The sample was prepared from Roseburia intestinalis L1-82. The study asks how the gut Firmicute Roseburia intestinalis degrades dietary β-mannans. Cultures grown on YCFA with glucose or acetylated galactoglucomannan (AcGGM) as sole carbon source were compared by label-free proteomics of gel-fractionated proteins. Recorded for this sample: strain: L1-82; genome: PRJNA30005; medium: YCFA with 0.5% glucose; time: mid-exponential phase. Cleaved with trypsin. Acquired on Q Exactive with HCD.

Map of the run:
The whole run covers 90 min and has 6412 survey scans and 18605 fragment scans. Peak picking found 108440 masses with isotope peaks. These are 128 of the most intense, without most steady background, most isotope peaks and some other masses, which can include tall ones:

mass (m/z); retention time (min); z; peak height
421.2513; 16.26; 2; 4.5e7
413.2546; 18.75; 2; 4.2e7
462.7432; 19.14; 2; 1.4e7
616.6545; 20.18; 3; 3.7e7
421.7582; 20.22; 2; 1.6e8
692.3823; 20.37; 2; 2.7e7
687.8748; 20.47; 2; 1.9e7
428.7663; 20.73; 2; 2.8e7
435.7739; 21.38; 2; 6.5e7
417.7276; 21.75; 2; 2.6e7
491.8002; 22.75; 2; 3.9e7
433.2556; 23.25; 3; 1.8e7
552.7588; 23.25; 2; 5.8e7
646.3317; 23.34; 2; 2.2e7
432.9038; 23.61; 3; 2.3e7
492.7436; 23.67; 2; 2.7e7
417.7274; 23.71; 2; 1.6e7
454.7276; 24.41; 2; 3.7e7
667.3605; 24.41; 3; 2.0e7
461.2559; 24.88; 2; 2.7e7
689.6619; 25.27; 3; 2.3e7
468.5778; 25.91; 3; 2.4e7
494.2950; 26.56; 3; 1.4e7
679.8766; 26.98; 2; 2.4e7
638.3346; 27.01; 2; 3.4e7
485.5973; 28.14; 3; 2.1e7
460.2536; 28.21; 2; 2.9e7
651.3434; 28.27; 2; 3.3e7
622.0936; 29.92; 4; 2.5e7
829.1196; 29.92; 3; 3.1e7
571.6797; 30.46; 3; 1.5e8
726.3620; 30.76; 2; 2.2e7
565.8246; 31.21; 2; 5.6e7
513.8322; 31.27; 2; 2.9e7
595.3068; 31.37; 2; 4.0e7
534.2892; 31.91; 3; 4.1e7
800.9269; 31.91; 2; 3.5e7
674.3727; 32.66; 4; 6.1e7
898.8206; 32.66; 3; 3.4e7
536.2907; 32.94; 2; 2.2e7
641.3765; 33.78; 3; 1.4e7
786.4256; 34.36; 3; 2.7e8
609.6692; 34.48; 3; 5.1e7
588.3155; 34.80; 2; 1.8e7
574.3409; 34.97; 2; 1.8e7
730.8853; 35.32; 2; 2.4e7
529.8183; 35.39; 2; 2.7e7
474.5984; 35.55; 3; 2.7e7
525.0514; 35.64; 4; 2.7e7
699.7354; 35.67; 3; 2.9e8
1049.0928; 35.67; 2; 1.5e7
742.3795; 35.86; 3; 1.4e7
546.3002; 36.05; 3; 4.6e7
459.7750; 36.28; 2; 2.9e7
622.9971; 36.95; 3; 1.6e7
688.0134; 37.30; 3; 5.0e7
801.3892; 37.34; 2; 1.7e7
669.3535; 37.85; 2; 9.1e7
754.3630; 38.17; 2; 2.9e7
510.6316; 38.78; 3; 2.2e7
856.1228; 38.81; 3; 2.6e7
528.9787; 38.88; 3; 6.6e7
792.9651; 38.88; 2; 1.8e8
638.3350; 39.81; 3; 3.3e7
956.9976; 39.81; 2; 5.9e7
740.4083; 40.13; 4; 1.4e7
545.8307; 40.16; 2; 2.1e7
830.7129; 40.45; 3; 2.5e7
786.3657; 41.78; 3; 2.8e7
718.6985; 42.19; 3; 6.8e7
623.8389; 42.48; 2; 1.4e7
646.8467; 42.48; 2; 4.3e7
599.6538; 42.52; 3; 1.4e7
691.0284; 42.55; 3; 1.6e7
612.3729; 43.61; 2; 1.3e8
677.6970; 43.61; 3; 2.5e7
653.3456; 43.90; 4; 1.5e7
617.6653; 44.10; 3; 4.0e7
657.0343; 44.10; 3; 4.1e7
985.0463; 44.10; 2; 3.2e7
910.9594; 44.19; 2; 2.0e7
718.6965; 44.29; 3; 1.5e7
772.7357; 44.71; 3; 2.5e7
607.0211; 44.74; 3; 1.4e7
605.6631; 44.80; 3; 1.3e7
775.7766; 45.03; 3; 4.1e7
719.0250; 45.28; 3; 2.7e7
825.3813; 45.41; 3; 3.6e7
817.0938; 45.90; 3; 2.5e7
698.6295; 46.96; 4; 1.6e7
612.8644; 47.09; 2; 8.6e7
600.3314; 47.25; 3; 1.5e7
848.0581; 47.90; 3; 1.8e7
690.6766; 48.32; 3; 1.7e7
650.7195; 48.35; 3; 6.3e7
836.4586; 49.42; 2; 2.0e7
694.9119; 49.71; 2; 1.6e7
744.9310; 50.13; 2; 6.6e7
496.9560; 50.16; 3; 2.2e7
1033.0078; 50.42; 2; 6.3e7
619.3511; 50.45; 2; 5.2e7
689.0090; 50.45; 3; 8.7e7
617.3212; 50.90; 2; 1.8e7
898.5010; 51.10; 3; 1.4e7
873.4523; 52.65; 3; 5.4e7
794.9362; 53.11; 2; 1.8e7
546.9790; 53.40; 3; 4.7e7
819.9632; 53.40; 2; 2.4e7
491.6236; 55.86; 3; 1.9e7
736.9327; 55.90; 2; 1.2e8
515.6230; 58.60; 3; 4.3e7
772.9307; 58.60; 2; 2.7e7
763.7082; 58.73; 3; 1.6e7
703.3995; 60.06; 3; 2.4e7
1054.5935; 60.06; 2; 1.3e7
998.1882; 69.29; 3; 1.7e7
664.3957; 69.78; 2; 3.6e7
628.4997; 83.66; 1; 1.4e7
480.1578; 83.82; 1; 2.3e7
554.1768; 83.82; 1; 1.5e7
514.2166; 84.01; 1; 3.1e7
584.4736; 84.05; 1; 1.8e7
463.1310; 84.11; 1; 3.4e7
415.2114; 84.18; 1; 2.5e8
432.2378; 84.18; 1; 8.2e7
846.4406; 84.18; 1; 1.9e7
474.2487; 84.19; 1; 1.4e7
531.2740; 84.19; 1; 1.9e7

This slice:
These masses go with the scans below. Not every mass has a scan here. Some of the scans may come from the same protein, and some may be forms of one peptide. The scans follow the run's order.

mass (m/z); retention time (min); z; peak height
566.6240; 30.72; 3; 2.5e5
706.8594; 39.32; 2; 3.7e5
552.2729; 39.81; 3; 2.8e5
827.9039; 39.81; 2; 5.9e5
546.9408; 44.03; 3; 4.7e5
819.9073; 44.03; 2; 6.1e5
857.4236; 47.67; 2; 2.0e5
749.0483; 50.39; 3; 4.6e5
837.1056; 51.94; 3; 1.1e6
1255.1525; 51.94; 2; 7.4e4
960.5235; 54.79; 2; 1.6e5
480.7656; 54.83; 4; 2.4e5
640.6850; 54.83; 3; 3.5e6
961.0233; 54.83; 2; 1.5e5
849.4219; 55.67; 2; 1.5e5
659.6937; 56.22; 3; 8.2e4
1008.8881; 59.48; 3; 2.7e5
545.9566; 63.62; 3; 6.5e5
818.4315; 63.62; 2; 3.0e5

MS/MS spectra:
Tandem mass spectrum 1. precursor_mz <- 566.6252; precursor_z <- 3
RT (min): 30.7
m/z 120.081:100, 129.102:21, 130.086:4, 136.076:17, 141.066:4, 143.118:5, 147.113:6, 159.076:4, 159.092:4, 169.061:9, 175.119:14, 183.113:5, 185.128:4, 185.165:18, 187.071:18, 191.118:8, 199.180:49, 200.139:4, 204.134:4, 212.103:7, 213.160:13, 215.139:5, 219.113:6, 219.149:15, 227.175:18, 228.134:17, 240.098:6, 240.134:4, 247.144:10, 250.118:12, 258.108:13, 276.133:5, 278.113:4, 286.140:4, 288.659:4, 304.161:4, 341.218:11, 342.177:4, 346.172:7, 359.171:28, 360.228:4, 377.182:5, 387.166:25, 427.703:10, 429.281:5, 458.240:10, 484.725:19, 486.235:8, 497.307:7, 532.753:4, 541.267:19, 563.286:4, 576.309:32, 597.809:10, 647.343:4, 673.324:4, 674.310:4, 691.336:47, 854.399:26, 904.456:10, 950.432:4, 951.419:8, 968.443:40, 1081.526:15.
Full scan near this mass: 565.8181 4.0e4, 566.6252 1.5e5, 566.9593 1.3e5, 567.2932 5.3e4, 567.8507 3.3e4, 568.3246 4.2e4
Top candidate: EGAFVIINYN(deam)GSKER (99%)
From: 3-oxoacyl-[acyl-carrier-protein] reductase (fabG, C7G5L0)
Ion assignments: 175.12 -> y(1); 304.16 -> y(2); 576.31 -> y(5); 288.66 -> y(5)++; 691.34 -> y(6); 346.17 -> y(6)++; 854.40 -> y(7); 427.70 -> y(7)++; 968.44 -> y(8); 484.73 -> y(8)++; 1081.53 -> y(9); 541.27 -> y(9)++; 597.81 -> y(10)++; 647.34 -> y(11)++; 187.07 -> b(2); 258.11 -> b(3); 673.32 -> y(6)-H2O; 674.31 -> y(6)-NH3; 950.43 -> y(8)-H2O; 951.42 -> y(8)-NH3; 532.75 -> y(9)-NH3++; 169.06 -> b(2)-H2O; 240.10 -> b(3)-H2O; 387.17 -> b(4)-H2O; 486.24 -> b(5)-H2O; 159.08 -> a(2); 185.17 -> internal-VI-CO; 191.12 -> internal-AF-CO; 199.18 -> internal-II-CO; 200.14 -> internal-IN-CO; 213.16 -> internal-VI; 219.11 -> internal-AF; 219.15 -> internal-FV-CO; 227.18 -> internal-II; 228.13 -> internal-IN; 247.14 -> internal-FV; 250.12 -> internal-NY-CO; 276.13 -> internal-GAF; 278.11 -> internal-NY; 341.22 -> internal-IIN; 360.23 -> internal-FVI; 120.08 -> imm F; 136.08 -> imm Y

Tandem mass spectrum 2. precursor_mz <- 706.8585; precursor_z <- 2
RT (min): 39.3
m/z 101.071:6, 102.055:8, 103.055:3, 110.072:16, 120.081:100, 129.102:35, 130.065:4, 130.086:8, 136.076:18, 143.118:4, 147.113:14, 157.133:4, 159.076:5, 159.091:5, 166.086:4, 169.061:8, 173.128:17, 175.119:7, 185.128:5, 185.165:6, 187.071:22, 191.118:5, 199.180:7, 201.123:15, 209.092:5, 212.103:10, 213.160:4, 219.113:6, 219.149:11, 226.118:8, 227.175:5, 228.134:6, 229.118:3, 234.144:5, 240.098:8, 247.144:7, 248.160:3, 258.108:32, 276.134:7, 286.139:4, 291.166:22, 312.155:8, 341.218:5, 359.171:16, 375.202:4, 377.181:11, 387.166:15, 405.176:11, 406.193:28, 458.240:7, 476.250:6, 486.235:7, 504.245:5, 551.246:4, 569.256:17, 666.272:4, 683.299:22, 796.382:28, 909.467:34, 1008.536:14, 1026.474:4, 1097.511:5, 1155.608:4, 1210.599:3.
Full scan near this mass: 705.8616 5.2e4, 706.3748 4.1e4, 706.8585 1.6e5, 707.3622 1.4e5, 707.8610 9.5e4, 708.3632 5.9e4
Against scan 1, this peptide measures about 285.15 Da lighter. The peaks in common include that scan's b(2) and b(3). Moved by the same mass: that scan's y(5) to 291.17 (y(3) here), y(6) to 406.19 (y(4) here), y(7) to 569.26 (y(5) here), y(8) to 683.30 (y(6) here), y(9) to 796.38 (y(7) here).
Top candidate: EGAFVIINYN(deam)GSK (99%)
From: 3-oxoacyl-[acyl-carrier-protein] reductase (fabG, C7G5L0)
Ion assignments: 147.11 -> y(1); 234.14 -> y(2); 291.17 -> y(3); 406.19 -> y(4); 569.26 -> y(5); 683.30 -> y(6); 796.38 -> y(7); 909.47 -> y(8); 1008.54 -> y(9); 1155.61 -> y(10); 187.07 -> b(2); 258.11 -> b(3); 405.18 -> b(4); 504.25 -> b(5); 129.10 -> y(1)-H2O; 130.09 -> y(1)-NH3; 551.25 -> y(5)-H2O; 666.27 -> y(6)-NH3; 169.06 -> b(2)-H2O; 240.10 -> b(3)-H2O; 387.17 -> b(4)-H2O; 486.24 -> b(5)-H2O; 102.06 -> a(1); 159.08 -> a(2); 377.18 -> a(4); 476.25 -> a(5); 185.17 -> internal-VI-CO; 191.12 -> internal-AF-CO; 199.18 -> internal-II-CO; 213.16 -> internal-VI; 219.11 -> internal-AF; 219.15 -> internal-FV-CO; 227.18 -> internal-II; 228.13 -> internal-IN; 247.14 -> internal-FV; 276.13 -> internal-GAF; 341.22 -> internal-IIN; 375.20 -> internal-GAFV; 120.08 -> imm F; 136.08 -> imm Y

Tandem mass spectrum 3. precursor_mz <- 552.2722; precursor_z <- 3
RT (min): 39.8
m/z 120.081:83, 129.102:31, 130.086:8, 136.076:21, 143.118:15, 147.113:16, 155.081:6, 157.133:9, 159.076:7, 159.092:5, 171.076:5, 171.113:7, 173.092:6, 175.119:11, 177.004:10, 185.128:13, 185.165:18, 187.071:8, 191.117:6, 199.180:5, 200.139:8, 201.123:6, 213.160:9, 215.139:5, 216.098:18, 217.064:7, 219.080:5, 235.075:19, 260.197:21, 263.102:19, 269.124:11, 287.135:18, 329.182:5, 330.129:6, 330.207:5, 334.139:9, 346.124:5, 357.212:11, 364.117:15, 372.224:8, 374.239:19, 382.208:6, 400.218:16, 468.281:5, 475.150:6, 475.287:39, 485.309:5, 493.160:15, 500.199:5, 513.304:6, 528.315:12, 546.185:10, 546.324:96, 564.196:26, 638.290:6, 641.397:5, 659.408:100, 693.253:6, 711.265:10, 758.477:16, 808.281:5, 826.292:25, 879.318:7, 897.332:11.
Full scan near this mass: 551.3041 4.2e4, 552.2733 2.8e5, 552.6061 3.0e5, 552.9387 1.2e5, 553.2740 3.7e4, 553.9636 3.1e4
Top candidate: M(ox)SEEAFDAVIATNLK (99%)
From: 3-oxoacyl-[acyl-carrier-protein] reductase (fabG, C7G5L0)
Ion assignments: 147.11 -> y(1); 260.20 -> y(2); 374.24 -> y(3); 475.29 -> y(4); 546.32 -> y(5); 659.41 -> y(6); 330.21 -> y(6)++; 758.48 -> y(7); 235.08 -> b(2); 364.12 -> b(3); 493.16 -> b(4); 564.20 -> b(5); 711.27 -> b(6); 826.29 -> b(7); 897.33 -> b(8); 129.10 -> y(1)-H2O; 130.09 -> y(1)-NH3; 357.21 -> y(3)-NH3; 528.32 -> y(5)-H2O; 641.40 -> y(6)-H2O; 171.08 -> b(2)-CH4SO; 217.06 -> b(2)-H2O; 475.15 -> b(4)-H2O; 500.20 -> b(5)-CH4SO; 546.19 -> b(5)-H2O; 693.25 -> b(6)-H2O; 808.28 -> b(7)-H2O; 879.32 -> b(8)-H2O; 143.12 -> internal-AV-CO; 155.08 -> internal-AT-H2O; 157.13 -> internal-IA-CO; 159.08 -> internal-DA-CO; 171.11 -> internal-AV; 173.09 -> internal-AT; 185.13 -> internal-IA; 185.17 -> internal-VI-CO; 187.07 -> internal-DA; 213.16 -> internal-VI; 216.10 -> internal-TN; 263.10 -> internal-FD; 269.12 -> internal-ATN-H2O; 287.14 -> internal-ATN; 329.18 -> internal-TNL; 330.13 -> internal-EEA; 334.14 -> internal-AFD; 346.12 -> internal-SEE; 400.22 -> internal-IATN; 120.08 -> imm F

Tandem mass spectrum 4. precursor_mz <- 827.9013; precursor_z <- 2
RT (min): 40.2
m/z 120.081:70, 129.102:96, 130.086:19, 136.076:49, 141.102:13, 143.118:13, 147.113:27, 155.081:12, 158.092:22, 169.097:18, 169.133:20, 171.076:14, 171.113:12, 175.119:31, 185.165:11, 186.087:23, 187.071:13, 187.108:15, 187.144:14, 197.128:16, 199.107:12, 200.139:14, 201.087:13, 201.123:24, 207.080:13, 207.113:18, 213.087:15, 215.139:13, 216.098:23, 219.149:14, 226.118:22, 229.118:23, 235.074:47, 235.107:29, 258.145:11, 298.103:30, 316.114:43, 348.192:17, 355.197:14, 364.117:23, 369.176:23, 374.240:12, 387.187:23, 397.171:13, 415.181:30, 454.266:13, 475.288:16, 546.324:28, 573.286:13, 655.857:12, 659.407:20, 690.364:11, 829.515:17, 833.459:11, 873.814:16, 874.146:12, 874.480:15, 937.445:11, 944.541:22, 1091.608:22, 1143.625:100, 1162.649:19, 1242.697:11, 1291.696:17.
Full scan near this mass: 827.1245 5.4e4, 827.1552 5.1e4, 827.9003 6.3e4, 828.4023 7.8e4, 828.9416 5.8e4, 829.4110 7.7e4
The same neutral mass as scan 3, in a different charge state and at about the same time. Recurring here: scan 3's b(2), b(3), y(1), y(3), y(4), y(5) and y(6).
Top candidate: M(ox)SEEAFDAVIATNLK (99%)
From: 3-oxoacyl-[acyl-carrier-protein] reductase (fabG, C7G5L0)
Ion assignments: 147.11 -> y(1); 374.24 -> y(3); 475.29 -> y(4); 546.32 -> y(5); 659.41 -> y(6); 829.52 -> y(8); 944.54 -> y(9); 1091.61 -> y(10); 1162.65 -> y(11); 1291.70 -> y(12); 235.07 -> b(2); 364.12 -> b(3); 129.10 -> y(1)-H2O; 130.09 -> y(1)-NH3; 171.08 -> b(2)-CH4SO; 207.08 -> a(2); 120.08 -> imm F

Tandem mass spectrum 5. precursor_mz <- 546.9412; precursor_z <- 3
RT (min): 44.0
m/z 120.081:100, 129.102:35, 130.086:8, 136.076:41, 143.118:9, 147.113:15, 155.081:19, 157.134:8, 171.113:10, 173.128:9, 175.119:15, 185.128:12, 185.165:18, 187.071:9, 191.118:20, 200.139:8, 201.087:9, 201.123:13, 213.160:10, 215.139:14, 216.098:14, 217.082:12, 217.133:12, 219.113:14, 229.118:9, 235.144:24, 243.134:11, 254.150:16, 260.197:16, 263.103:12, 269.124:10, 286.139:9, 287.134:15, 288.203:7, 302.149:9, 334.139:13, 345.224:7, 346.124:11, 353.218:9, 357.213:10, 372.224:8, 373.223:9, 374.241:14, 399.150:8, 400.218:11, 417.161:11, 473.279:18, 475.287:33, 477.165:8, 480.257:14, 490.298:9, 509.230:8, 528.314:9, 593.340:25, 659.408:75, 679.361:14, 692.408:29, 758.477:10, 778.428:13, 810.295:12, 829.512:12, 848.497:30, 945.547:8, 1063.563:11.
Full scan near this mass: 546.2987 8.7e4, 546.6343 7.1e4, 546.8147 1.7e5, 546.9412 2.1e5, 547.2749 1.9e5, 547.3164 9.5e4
Relative to scan 4, the neutral mass is about 15.99 Da lighter. Shared peaks include that scan's y(1), y(3), y(4), y(6) and y(8).
Top candidate: MSEEAFDAVIATNLK (99%)
From: 3-oxoacyl-[acyl-carrier-protein] reductase (fabG, C7G5L0)
Ion assignments: 147.11 -> y(1); 260.20 -> y(2); 374.24 -> y(3); 475.29 -> y(4); 659.41 -> y(6); 758.48 -> y(7); 829.51 -> y(8); 477.17 -> b(4); 810.30 -> b(7); 129.10 -> y(1)-H2O; 130.09 -> y(1)-NH3; 357.21 -> y(3)-NH3; 528.31 -> y(5)-H2O; 269.12 -> internal-ATN-H2O; 286.14 -> internal-DAV; 287.13 -> internal-ATN; 334.14 -> internal-AFD; 346.12 -> internal-SEE; 400.22 -> internal-IATN; 417.16 -> internal-SEEA; 120.08 -> imm F

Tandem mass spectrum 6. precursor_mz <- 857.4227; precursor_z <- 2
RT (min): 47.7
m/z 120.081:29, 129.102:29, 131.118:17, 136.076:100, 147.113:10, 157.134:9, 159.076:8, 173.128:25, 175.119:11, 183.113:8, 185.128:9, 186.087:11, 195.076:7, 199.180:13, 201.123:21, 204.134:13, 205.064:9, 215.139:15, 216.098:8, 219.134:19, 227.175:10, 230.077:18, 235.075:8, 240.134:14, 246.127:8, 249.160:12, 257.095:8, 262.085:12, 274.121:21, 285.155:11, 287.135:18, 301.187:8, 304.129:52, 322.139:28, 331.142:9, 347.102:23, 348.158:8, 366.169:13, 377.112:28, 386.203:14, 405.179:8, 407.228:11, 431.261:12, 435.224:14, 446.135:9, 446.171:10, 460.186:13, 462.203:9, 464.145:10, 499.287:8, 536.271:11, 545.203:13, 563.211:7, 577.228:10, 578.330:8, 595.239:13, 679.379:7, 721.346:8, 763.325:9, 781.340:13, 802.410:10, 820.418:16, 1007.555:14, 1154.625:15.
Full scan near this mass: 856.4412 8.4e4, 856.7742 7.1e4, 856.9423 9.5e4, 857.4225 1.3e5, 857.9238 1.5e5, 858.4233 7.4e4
Top candidate: ASYITGQVISVDGGM(ox)SI (99%)
From: 3-oxoacyl-[acyl-carrier-protein] reductase (fabG, C7G5L0)
Ion assignments: 219.13 -> y(2); 366.17 -> y(3); 595.24 -> y(6); 781.34 -> y(8); 159.08 -> b(2); 322.14 -> b(3); 435.22 -> b(4); 536.27 -> b(5); 721.35 -> b(7); 820.42 -> b(8); 201.12 -> y(2)-H2O; 348.16 -> y(3)-H2O; 405.18 -> y(4)-H2O; 462.20 -> y(5)-H2O; 577.23 -> y(6)-H2O; 763.33 -> y(8)-H2O; 304.13 -> b(3)-H2O; 802.41 -> b(8)-H2O; 407.23 -> a(4); 230.08 -> internal-DGG; 262.09 -> internal-GGM(ox); 285.16 -> internal-GQV; 287.14 -> internal-TGQ; 377.11 -> internal-DGGM(ox); 386.20 -> internal-TGQV; 136.08 -> imm Y

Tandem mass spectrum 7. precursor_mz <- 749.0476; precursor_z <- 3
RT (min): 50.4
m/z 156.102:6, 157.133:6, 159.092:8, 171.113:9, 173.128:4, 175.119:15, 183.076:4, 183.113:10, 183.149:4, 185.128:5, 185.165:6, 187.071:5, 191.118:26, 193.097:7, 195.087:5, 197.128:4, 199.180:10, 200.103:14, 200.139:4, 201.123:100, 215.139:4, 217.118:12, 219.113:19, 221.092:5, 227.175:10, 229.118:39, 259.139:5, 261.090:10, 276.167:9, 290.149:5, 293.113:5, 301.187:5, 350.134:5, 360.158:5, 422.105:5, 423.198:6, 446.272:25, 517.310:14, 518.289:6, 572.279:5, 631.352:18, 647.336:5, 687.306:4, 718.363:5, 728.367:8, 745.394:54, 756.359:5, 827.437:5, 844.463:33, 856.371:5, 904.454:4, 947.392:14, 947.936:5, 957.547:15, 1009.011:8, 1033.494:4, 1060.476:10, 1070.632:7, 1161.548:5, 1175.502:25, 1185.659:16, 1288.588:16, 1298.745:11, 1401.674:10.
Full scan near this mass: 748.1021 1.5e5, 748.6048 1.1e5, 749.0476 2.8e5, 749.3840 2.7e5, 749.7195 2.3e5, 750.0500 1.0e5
Top candidate: DIMETYGHLDILVNNAGITR (99%)
From: 3-oxoacyl-[acyl-carrier-protein] reductase (fabG, C7G5L0)
Ion assignments: 175.12 -> y(1); 276.17 -> y(2); 446.27 -> y(4); 517.31 -> y(5); 631.35 -> y(6); 745.39 -> y(7); 844.46 -> y(8); 957.55 -> y(9); 1070.63 -> y(10); 1185.66 -> y(11); 1298.75 -> y(12); 1009.01 -> y(18)++; 229.12 -> b(2); 360.16 -> b(3); 947.39 -> b(8); 1060.48 -> b(9); 1175.50 -> b(10); 1288.59 -> b(11); 1401.67 -> b(12); 259.14 -> y(2)-NH3; 728.37 -> y(7)-NH3; 827.44 -> y(8)-NH3; 201.12 -> a(2); 171.11 -> internal-GI; 193.10 -> internal-YG-CO; 195.09 -> internal-GH; 197.13 -> internal-IT-H2O; 199.18 -> internal-IL-CO; 215.14 -> internal-IT; 221.09 -> internal-YG; 227.18 -> internal-IL; 261.09 -> internal-ME; 423.20 -> internal-GHLD

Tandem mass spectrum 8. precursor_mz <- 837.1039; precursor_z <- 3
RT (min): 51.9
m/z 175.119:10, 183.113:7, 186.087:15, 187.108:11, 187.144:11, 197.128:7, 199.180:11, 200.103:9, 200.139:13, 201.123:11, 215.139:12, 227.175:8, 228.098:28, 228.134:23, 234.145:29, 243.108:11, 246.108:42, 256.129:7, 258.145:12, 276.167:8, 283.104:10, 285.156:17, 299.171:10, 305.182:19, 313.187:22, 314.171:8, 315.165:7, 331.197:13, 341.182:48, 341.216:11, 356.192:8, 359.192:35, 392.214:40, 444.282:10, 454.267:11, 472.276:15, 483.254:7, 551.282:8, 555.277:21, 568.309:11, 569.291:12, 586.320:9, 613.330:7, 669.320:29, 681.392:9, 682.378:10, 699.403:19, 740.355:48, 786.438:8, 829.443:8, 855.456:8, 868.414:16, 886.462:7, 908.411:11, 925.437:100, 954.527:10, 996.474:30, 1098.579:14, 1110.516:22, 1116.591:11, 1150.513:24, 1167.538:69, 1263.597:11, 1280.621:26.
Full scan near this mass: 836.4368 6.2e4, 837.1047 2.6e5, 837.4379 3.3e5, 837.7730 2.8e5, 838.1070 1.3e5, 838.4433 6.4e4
Top candidate: SGTIINLSSVSGILGNAGQANYSASK (99%)
From: 3-oxoacyl-[acyl-carrier-protein] reductase (fabG, C7G5L0)
Ion assignments: 234.15 -> y(2); 305.18 -> y(3); 392.21 -> y(4); 555.28 -> y(5); 669.32 -> y(6); 740.36 -> y(7); 868.41 -> y(8); 925.44 -> y(9); 996.47 -> y(10); 1110.52 -> y(11); 1167.54 -> y(12); 1280.62 -> y(13); 246.11 -> b(3); 359.19 -> b(4); 472.28 -> b(5); 586.32 -> b(6); 699.40 -> b(7); 786.44 -> b(8); 1116.59 -> b(12); 908.41 -> y(9)-NH3; 1150.51 -> y(12)-NH3; 1263.60 -> y(13)-NH3; 228.10 -> b(3)-H2O; 341.18 -> b(4)-H2O; 454.27 -> b(5)-H2O; 568.31 -> b(6)-H2O; 569.29 -> b(6)-NH3; 681.39 -> b(7)-H2O; 682.38 -> b(7)-NH3; 855.46 -> b(9)-H2O; 954.53 -> b(10)-H2O; 1098.58 -> b(12)-H2O; 331.20 -> a(4); 444.28 -> a(5); 183.11 -> internal-LS-H2O; 186.09 -> internal-NA; 187.11 -> internal-SV; 187.14 -> internal-TI-CO; 197.13 -> internal-TI-H2O; 199.18 -> internal-II-CO; 200.10 -> internal-QA; 200.14 -> internal-IN-CO; 201.12 -> internal-LS; 215.14 -> internal-TI; 227.18 -> internal-II; 228.13 -> internal-IN; 243.11 -> internal-GNA; 258.15 -> internal-SGI; 285.16 -> internal-LGN; 315.17 -> internal-NLS; 341.22 -> internal-IIN; 356.19 -> internal-LGNA

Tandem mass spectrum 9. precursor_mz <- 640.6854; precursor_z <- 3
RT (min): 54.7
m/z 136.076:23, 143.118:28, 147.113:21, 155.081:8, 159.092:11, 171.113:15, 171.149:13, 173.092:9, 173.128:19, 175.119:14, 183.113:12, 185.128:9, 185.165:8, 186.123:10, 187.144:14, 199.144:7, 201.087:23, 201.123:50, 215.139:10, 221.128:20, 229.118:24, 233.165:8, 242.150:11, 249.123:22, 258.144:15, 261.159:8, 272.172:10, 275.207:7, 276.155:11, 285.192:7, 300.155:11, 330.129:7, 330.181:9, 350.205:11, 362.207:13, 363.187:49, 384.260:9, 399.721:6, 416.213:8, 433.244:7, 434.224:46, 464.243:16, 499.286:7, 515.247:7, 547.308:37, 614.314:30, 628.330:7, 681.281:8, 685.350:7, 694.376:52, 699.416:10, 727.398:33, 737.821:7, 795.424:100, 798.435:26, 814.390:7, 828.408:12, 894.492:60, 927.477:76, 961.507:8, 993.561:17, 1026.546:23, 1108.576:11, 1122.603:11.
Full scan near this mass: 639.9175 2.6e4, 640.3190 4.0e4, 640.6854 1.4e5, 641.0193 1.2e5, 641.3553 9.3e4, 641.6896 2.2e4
Top candidate: VGKVDDIAEVVTFLASEK (99%)
From: 3-oxoacyl-[acyl-carrier-protein] reductase (fabG, C7G5L0)
Ion assignments: 147.11 -> y(1); 276.16 -> y(2); 363.19 -> y(3); 434.22 -> y(4); 547.31 -> y(5); 694.38 -> y(6); 795.42 -> y(7); 894.49 -> y(8); 993.56 -> y(9); 1122.60 -> y(10); 285.19 -> b(3); 384.26 -> b(4); 499.29 -> b(5); 614.31 -> b(6); 727.40 -> b(7); 798.44 -> b(8); 399.72 -> b(8)++; 927.48 -> b(9); 464.24 -> b(9)++; 1026.55 -> b(10); 258.14 -> y(2)-H2O; 173.09 -> y(3)-H2O++; 416.21 -> y(4)-H2O; 171.15 -> internal-VV-CO; 173.13 -> internal-VT-CO; 183.11 -> internal-VT-H2O; 185.13 -> internal-IA; 186.12 -> internal-GK; 199.14 -> internal-VV; 201.09 -> internal-AE; 201.12 -> internal-VT; 221.13 -> internal-TF-CO; 229.12 -> internal-DI; 233.17 -> internal-FL-CO; 249.12 -> internal-TF; 261.16 -> internal-FL; 300.16 -> internal-DIA; 330.13 -> internal-VDD; 362.21 -> internal-TFL; 433.24 -> internal-TFLA

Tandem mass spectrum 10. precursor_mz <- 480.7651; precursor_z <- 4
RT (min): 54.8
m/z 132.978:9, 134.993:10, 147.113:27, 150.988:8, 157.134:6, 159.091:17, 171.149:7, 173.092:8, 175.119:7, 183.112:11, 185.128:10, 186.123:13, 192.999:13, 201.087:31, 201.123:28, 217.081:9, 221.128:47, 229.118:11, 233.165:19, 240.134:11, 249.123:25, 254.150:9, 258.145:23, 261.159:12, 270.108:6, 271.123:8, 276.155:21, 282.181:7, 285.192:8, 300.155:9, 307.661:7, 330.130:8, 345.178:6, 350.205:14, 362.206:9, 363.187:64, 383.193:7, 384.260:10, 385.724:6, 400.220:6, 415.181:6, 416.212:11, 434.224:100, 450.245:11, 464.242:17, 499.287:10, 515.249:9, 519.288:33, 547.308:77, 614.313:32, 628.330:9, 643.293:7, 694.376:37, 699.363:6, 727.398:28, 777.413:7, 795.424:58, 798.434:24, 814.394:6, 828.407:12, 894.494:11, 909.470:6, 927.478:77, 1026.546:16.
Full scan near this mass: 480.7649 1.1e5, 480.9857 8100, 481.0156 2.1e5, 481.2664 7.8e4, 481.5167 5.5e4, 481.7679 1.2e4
Same neutral mass as scan 9, in a different charge state and at about the same time. Recurring here: scan 9's y(1), y(2), y(3), y(4), y(5), y(6), y(7) and y(8).
Top candidate: VGKVDDIAEVVTFLASEK (99%)
From: 3-oxoacyl-[acyl-carrier-protein] reductase (fabG, C7G5L0)
Ion assignments: 147.11 -> y(1); 276.16 -> y(2); 363.19 -> y(3); 434.22 -> y(4); 547.31 -> y(5); 694.38 -> y(6); 795.42 -> y(7); 894.49 -> y(8); 285.19 -> b(3); 384.26 -> b(4); 499.29 -> b(5); 614.31 -> b(6); 307.66 -> b(6)++; 727.40 -> b(7); 798.43 -> b(8); 927.48 -> b(9); 464.24 -> b(9)++; 1026.55 -> b(10); 258.15 -> y(2)-H2O; 345.18 -> y(3)-H2O; 173.09 -> y(3)-H2O++; 416.21 -> y(4)-H2O; 777.41 -> y(7)-H2O; 909.47 -> b(9)-H2O; 157.13 -> internal-IA-CO; 183.11 -> internal-VT-H2O; 185.13 -> internal-IA; 186.12 -> internal-GK; 201.09 -> internal-AE; 201.12 -> internal-VT; 217.08 -> internal-SE; 221.13 -> internal-TF-CO; 229.12 -> internal-DI; 233.17 -> internal-FL-CO; 249.12 -> internal-TF; 261.16 -> internal-FL; 300.16 -> internal-DIA; 330.13 -> internal-VDD; 362.21 -> internal-TFL; 400.22 -> internal-GKVD; 415.18 -> internal-DDIA

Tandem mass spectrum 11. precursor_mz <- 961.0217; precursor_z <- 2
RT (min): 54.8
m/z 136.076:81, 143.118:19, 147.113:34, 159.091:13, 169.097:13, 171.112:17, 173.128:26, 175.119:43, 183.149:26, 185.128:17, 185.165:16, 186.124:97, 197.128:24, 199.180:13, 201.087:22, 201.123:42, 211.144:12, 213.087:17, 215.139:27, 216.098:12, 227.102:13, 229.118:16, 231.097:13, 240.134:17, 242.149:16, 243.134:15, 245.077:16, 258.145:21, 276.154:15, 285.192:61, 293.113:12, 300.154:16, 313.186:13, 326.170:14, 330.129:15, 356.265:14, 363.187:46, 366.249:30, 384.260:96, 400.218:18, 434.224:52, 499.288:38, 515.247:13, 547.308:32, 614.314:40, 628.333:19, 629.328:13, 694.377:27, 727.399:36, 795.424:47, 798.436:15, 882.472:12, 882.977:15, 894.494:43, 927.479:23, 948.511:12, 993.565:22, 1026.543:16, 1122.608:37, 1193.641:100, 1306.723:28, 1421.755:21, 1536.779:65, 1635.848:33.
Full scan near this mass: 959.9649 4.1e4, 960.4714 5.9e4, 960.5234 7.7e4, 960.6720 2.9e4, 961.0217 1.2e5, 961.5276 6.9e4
Top candidate: VGKVDDIAEVVTFLASEK via the M+1 peak (99%)
From: 3-oxoacyl-[acyl-carrier-protein] reductase (fabG, C7G5L0)
Ion assignments: 147.11 -> y(1); 276.15 -> y(2); 363.19 -> y(3); 434.22 -> y(4); 547.31 -> y(5); 694.38 -> y(6); 795.42 -> y(7); 894.49 -> y(8); 993.57 -> y(9); 1122.61 -> y(10); 1193.64 -> y(11); 1306.72 -> y(12); 1421.76 -> y(13); 1536.78 -> y(14); 1635.85 -> y(15); 882.47 -> y(16)++; 285.19 -> b(3); 384.26 -> b(4); 499.29 -> b(5); 614.31 -> b(6); 727.40 -> b(7); 798.44 -> b(8); 927.48 -> b(9); 1026.54 -> b(10); 258.15 -> y(2)-H2O; 366.25 -> b(4)-H2O; 356.27 -> a(4); 173.13 -> internal-VT-CO; 185.13 -> internal-IA; 186.12 -> internal-GK; 201.09 -> internal-AE; 201.12 -> internal-VT; 229.12 -> internal-DI; 300.15 -> internal-DIA; 330.13 -> internal-VDD; 400.22 -> internal-GKVD; 882.98 -> y(16)++ isotope

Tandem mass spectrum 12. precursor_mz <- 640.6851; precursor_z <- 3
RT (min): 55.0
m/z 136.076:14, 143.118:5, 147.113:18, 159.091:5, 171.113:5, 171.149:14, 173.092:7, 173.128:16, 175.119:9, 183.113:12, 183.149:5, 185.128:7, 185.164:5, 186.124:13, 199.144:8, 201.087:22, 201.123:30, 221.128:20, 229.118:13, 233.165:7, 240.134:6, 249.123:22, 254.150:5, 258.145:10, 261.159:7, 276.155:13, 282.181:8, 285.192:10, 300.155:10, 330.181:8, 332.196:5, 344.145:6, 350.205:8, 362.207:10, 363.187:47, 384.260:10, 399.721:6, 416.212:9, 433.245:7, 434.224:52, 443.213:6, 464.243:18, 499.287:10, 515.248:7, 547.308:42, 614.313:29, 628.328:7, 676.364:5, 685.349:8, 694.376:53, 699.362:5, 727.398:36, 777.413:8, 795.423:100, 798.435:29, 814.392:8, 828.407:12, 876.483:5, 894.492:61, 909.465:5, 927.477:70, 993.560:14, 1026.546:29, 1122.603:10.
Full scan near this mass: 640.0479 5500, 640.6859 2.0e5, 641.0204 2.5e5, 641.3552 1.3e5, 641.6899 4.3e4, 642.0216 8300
Same precursor as scan 9 and at about the same time. Shared peaks include that scan's y(3), y(4), y(5), y(6), y(7), y(8), y(9) and y(10).
Top candidate: VGKVDDIAEVVTFLASEK (99%)
From: 3-oxoacyl-[acyl-carrier-protein] reductase (fabG, C7G5L0)
Ion assignments: 147.11 -> y(1); 276.16 -> y(2); 363.19 -> y(3); 434.22 -> y(4); 547.31 -> y(5); 694.38 -> y(6); 795.42 -> y(7); 894.49 -> y(8); 993.56 -> y(9); 1122.60 -> y(10); 285.19 -> b(3); 384.26 -> b(4); 499.29 -> b(5); 614.31 -> b(6); 727.40 -> b(7); 798.44 -> b(8); 399.72 -> b(8)++; 927.48 -> b(9); 464.24 -> b(9)++; 1026.55 -> b(10); 258.15 -> y(2)-H2O; 173.09 -> y(3)-H2O++; 416.21 -> y(4)-H2O; 676.36 -> y(6)-H2O; 777.41 -> y(7)-H2O; 876.48 -> y(8)-H2O; 909.47 -> b(9)-H2O; 171.15 -> internal-VV-CO; 173.13 -> internal-VT-CO; 183.11 -> internal-VT-H2O; 185.13 -> internal-IA; 186.12 -> internal-GK; 199.14 -> internal-VV; 201.09 -> internal-AE; 201.12 -> internal-VT; 221.13 -> internal-TF-CO; 229.12 -> internal-DI; 233.17 -> internal-FL-CO; 249.12 -> internal-TF; 261.16 -> internal-FL; 300.16 -> internal-DIA; 332.20 -> internal-FLA; 344.15 -> internal-DDI; 362.21 -> internal-TFL; 433.25 -> internal-TFLA; 443.21 -> internal-VDDI

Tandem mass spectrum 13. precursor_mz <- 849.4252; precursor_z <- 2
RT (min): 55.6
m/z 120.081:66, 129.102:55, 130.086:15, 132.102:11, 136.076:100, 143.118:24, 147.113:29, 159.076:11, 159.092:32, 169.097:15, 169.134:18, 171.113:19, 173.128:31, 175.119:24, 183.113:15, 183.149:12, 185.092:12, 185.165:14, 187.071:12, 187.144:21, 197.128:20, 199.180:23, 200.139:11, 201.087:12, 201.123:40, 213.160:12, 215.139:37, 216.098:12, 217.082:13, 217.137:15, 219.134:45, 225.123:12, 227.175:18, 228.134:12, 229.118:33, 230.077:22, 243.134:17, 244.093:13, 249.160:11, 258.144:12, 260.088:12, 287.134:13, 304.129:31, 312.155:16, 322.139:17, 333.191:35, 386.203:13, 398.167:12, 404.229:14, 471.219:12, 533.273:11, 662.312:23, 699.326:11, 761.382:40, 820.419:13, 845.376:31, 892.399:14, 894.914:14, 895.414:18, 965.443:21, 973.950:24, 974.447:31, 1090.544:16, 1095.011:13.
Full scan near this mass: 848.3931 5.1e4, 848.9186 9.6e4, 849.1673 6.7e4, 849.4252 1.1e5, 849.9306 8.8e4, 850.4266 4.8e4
Relative to scan 6, the neutral mass is about 15.99 Da lighter. Shared peaks include scan 6's b(2), b(3), b(8) and y(2).
Top candidate: ASYITGQVISVDGGMSI (90%)
From: 3-oxoacyl-[acyl-carrier-protein] reductase (fabG, C7G5L0)
Ion assignments: 132.10 -> y(1); 219.13 -> y(2); 159.08 -> b(2); 322.14 -> b(3); 820.42 -> b(8); 201.12 -> y(2)-H2O; 304.13 -> b(3)-H2O; 136.08 -> imm Y

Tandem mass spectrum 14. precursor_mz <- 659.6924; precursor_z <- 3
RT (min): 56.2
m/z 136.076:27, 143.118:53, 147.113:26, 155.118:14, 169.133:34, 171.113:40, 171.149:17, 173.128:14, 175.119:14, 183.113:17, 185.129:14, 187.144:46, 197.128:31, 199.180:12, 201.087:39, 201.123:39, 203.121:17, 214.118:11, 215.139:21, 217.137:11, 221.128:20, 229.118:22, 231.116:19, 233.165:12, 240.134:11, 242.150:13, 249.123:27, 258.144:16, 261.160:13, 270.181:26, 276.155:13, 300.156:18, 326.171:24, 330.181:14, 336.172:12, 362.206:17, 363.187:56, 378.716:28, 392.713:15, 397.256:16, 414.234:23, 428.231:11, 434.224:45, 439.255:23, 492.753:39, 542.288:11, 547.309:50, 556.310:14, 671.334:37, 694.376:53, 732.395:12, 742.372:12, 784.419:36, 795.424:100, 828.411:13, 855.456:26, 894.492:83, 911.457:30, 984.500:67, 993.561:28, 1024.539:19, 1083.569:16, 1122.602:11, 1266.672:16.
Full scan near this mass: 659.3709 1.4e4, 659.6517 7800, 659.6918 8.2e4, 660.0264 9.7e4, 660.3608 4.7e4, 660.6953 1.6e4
Top candidate: (cam)-VGKVDDIAEVVTFLASEK (35%); or VGK(cam)VDDIAEVVTFLASEK (20%); or anything else (45%)
From: 3-oxoacyl-[acyl-carrier-protein] reductase (fabG, C7G5L0), if the peptide is right
Ion assignments, assuming the first: 147.11 -> y(1); 276.16 -> y(2); 363.19 -> y(3); 434.22 -> y(4); 547.31 -> y(5); 694.38 -> y(6); 795.42 -> y(7); 894.49 -> y(8); 993.56 -> y(9); 1122.60 -> y(10); 214.12 -> b(2); 556.31 -> b(5); 671.33 -> b(6); 336.17 -> b(6)++; 784.42 -> b(7); 392.71 -> b(7)++; 855.46 -> b(8); 428.23 -> b(8)++; 984.50 -> b(9); 492.75 -> b(9)++; 1083.57 -> b(10); 542.29 -> b(10)++; 258.14 -> y(2)-H2O; 173.13 -> internal-VT-CO; 183.11 -> internal-VT-H2O; 185.13 -> internal-IA; 201.09 -> internal-AE; 201.12 -> internal-VT; 221.13 -> internal-TF-CO; 229.12 -> internal-DI; 233.17 -> internal-FL-CO; 249.12 -> internal-TF; 261.16 -> internal-FL; 300.16 -> internal-DIA; 362.21 -> internal-TFL

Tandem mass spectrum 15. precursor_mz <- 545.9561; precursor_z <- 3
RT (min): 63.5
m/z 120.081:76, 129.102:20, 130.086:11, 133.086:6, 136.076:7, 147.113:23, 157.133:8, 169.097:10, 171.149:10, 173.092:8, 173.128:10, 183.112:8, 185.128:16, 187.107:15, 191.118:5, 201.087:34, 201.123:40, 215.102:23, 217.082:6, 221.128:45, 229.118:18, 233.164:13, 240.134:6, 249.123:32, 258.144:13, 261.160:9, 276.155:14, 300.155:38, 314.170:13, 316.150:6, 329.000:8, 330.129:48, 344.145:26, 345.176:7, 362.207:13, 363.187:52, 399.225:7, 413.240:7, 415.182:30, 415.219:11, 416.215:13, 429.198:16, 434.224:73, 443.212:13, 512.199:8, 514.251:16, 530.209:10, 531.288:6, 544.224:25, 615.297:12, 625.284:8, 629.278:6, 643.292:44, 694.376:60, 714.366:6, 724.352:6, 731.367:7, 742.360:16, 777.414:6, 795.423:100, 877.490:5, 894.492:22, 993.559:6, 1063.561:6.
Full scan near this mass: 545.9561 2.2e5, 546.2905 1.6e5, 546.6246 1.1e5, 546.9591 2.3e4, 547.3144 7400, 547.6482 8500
Relative to scan 10, the neutral mass is about 284.18 Da lighter. Recurring here: scan 10's y(1), y(2), y(3), y(4), y(6), y(7) and y(8). Shifted by that mass: scan 10's b(5) to 215.10 (b(2) here), b(6) to 330.13 (b(3) here), b(7) to 443.21 (b(4) here), b(8) to 514.25 (b(5) here), b(9) to 643.29 (b(6) here).
Top candidate: VDDIAEVVTFLASEK (99%)
From: 3-oxoacyl-[acyl-carrier-protein] reductase (fabG, C7G5L0)
Ion assignments: 147.11 -> y(1); 276.16 -> y(2); 363.19 -> y(3); 434.22 -> y(4); 694.38 -> y(6); 795.42 -> y(7); 894.49 -> y(8); 993.56 -> y(9); 215.10 -> b(2); 330.13 -> b(3); 443.21 -> b(4); 514.25 -> b(5); 643.29 -> b(6); 742.36 -> b(7); 129.10 -> y(1)-H2O; 130.09 -> y(1)-NH3; 258.14 -> y(2)-H2O; 345.18 -> y(3)-H2O; 173.09 -> y(3)-H2O++; 416.22 -> y(4)-H2O; 777.41 -> y(7)-H2O; 625.28 -> b(6)-H2O; 724.35 -> b(7)-H2O; 187.11 -> a(2); 415.22 -> a(4); 615.30 -> a(6); 714.37 -> a(7); 157.13 -> internal-IA-CO; 173.13 -> internal-VT-CO; 183.11 -> internal-VT-H2O; 185.13 -> internal-IA; 201.09 -> internal-AE; 201.12 -> internal-VT; 217.08 -> internal-SE; 221.13 -> internal-TF-CO; 229.12 -> internal-DI; 233.16 -> internal-FL-CO; 249.12 -> internal-TF; 261.16 -> internal-FL; 300.16 -> internal-DIA; 314.17 -> internal-IAE; 344.15 -> internal-DDI; 362.21 -> internal-TFL; 399.23 -> internal-AEVV; 413.24 -> internal-IAEV; 415.18 -> internal-DDIA; 429.20 -> internal-DIAE; 120.08 -> imm F

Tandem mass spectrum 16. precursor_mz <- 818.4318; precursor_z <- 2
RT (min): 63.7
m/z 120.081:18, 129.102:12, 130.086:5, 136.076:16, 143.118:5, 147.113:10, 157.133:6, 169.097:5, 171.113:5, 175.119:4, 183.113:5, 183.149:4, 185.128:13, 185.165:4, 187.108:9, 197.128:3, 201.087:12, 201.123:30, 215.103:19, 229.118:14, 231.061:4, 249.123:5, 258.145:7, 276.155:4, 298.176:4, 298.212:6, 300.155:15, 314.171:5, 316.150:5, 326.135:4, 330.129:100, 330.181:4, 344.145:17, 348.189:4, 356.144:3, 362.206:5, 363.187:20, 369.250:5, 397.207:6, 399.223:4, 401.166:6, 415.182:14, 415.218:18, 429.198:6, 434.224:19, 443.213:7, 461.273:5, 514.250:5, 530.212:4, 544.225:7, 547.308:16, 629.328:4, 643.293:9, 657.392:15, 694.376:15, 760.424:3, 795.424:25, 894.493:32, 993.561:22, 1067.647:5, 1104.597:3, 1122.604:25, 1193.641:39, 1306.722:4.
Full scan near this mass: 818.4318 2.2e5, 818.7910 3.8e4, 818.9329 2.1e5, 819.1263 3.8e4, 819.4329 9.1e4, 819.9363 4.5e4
The same neutral mass as scan 15, in a different charge state and at about the same time. Shared peaks include that scan's y(1), y(2), y(3), y(4), y(6), y(7), y(8) and y(9).
Top candidate: VDDIAEVVTFLASEK (99%)
From: 3-oxoacyl-[acyl-carrier-protein] reductase (fabG, C7G5L0)
Ion assignments: 147.11 -> y(1); 276.16 -> y(2); 363.19 -> y(3); 434.22 -> y(4); 547.31 -> y(5); 694.38 -> y(6); 795.42 -> y(7); 894.49 -> y(8); 993.56 -> y(9); 1122.60 -> y(10); 1193.64 -> y(11); 1306.72 -> y(12); 215.10 -> b(2); 330.13 -> b(3); 443.21 -> b(4); 514.25 -> b(5); 643.29 -> b(6); 129.10 -> y(1)-H2O; 130.09 -> y(1)-NH3; 258.15 -> y(2)-H2O; 1104.60 -> y(10)-H2O; 187.11 -> a(2); 415.22 -> a(4); 157.13 -> internal-IA-CO; 183.11 -> internal-VT-H2O; 185.13 -> internal-IA; 201.09 -> internal-AE; 201.12 -> internal-VT; 229.12 -> internal-DI; 231.06 -> internal-DD; 249.12 -> internal-TF; 300.16 -> internal-DIA; 314.17 -> internal-IAE; 330.18 -> internal-VTF-H2O; 344.15 -> internal-DDI; 348.19 -> internal-VTF; 362.21 -> internal-TFL; 399.22 -> internal-AEVV; 415.18 -> internal-DDIA; 429.20 -> internal-DIAE; 461.27 -> internal-VTFL; 120.08 -> imm F

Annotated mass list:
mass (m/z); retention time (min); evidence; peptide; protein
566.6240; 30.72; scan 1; EGAFVIINYN(deam)GSKER; fabG
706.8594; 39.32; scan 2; EGAFVIINYN(deam)GSK; fabG
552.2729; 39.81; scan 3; M(ox)SEEAFDAVIATNLK; fabG
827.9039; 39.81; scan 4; M(ox)SEEAFDAVIATNLK; fabG
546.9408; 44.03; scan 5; MSEEAFDAVIATNLK; fabG
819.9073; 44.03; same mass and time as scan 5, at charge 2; MSEEAFDAVIATNLK; fabG
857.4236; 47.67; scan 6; ASYITGQVISVDGGM(ox)SI; fabG
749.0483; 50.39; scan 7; DIMETYGHLDILVNNAGITR; fabG
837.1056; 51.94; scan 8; SGTIINLSSVSGILGNAGQANYSASK; fabG
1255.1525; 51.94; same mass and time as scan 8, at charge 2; SGTIINLSSVSGILGNAGQANYSASK; fabG
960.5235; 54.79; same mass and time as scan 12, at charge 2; VGKVDDIAEVVTFLASEK; fabG
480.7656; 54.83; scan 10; VGKVDDIAEVVTFLASEK; fabG
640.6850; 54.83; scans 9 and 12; VGKVDDIAEVVTFLASEK; fabG
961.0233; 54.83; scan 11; VGKVDDIAEVVTFLASEK via the M+1 peak; fabG
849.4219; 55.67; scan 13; ASYITGQVISVDGGMSI; fabG
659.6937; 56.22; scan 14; (cam)-VGKVDDIAEVVTFLASEK (only a guess); fabG, if the peptide is right
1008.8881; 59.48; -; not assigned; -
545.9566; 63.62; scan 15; VDDIAEVVTFLASEK; fabG
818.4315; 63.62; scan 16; VDDIAEVVTFLASEK; fabG

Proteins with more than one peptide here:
- Scans 1, 2, 3, 4, 5, 6, 7, 8, 9, 10, 11, 12, 13, 15 and 16: 8 peptides of 3-oxoacyl-[acyl-carrier-protein] reductase (fabG, C7G5L0). These scans cover residues 27-41, 75-94, 101-115, 133-158 and 212-246 of its 246 residues. Scan 14 may belong here too.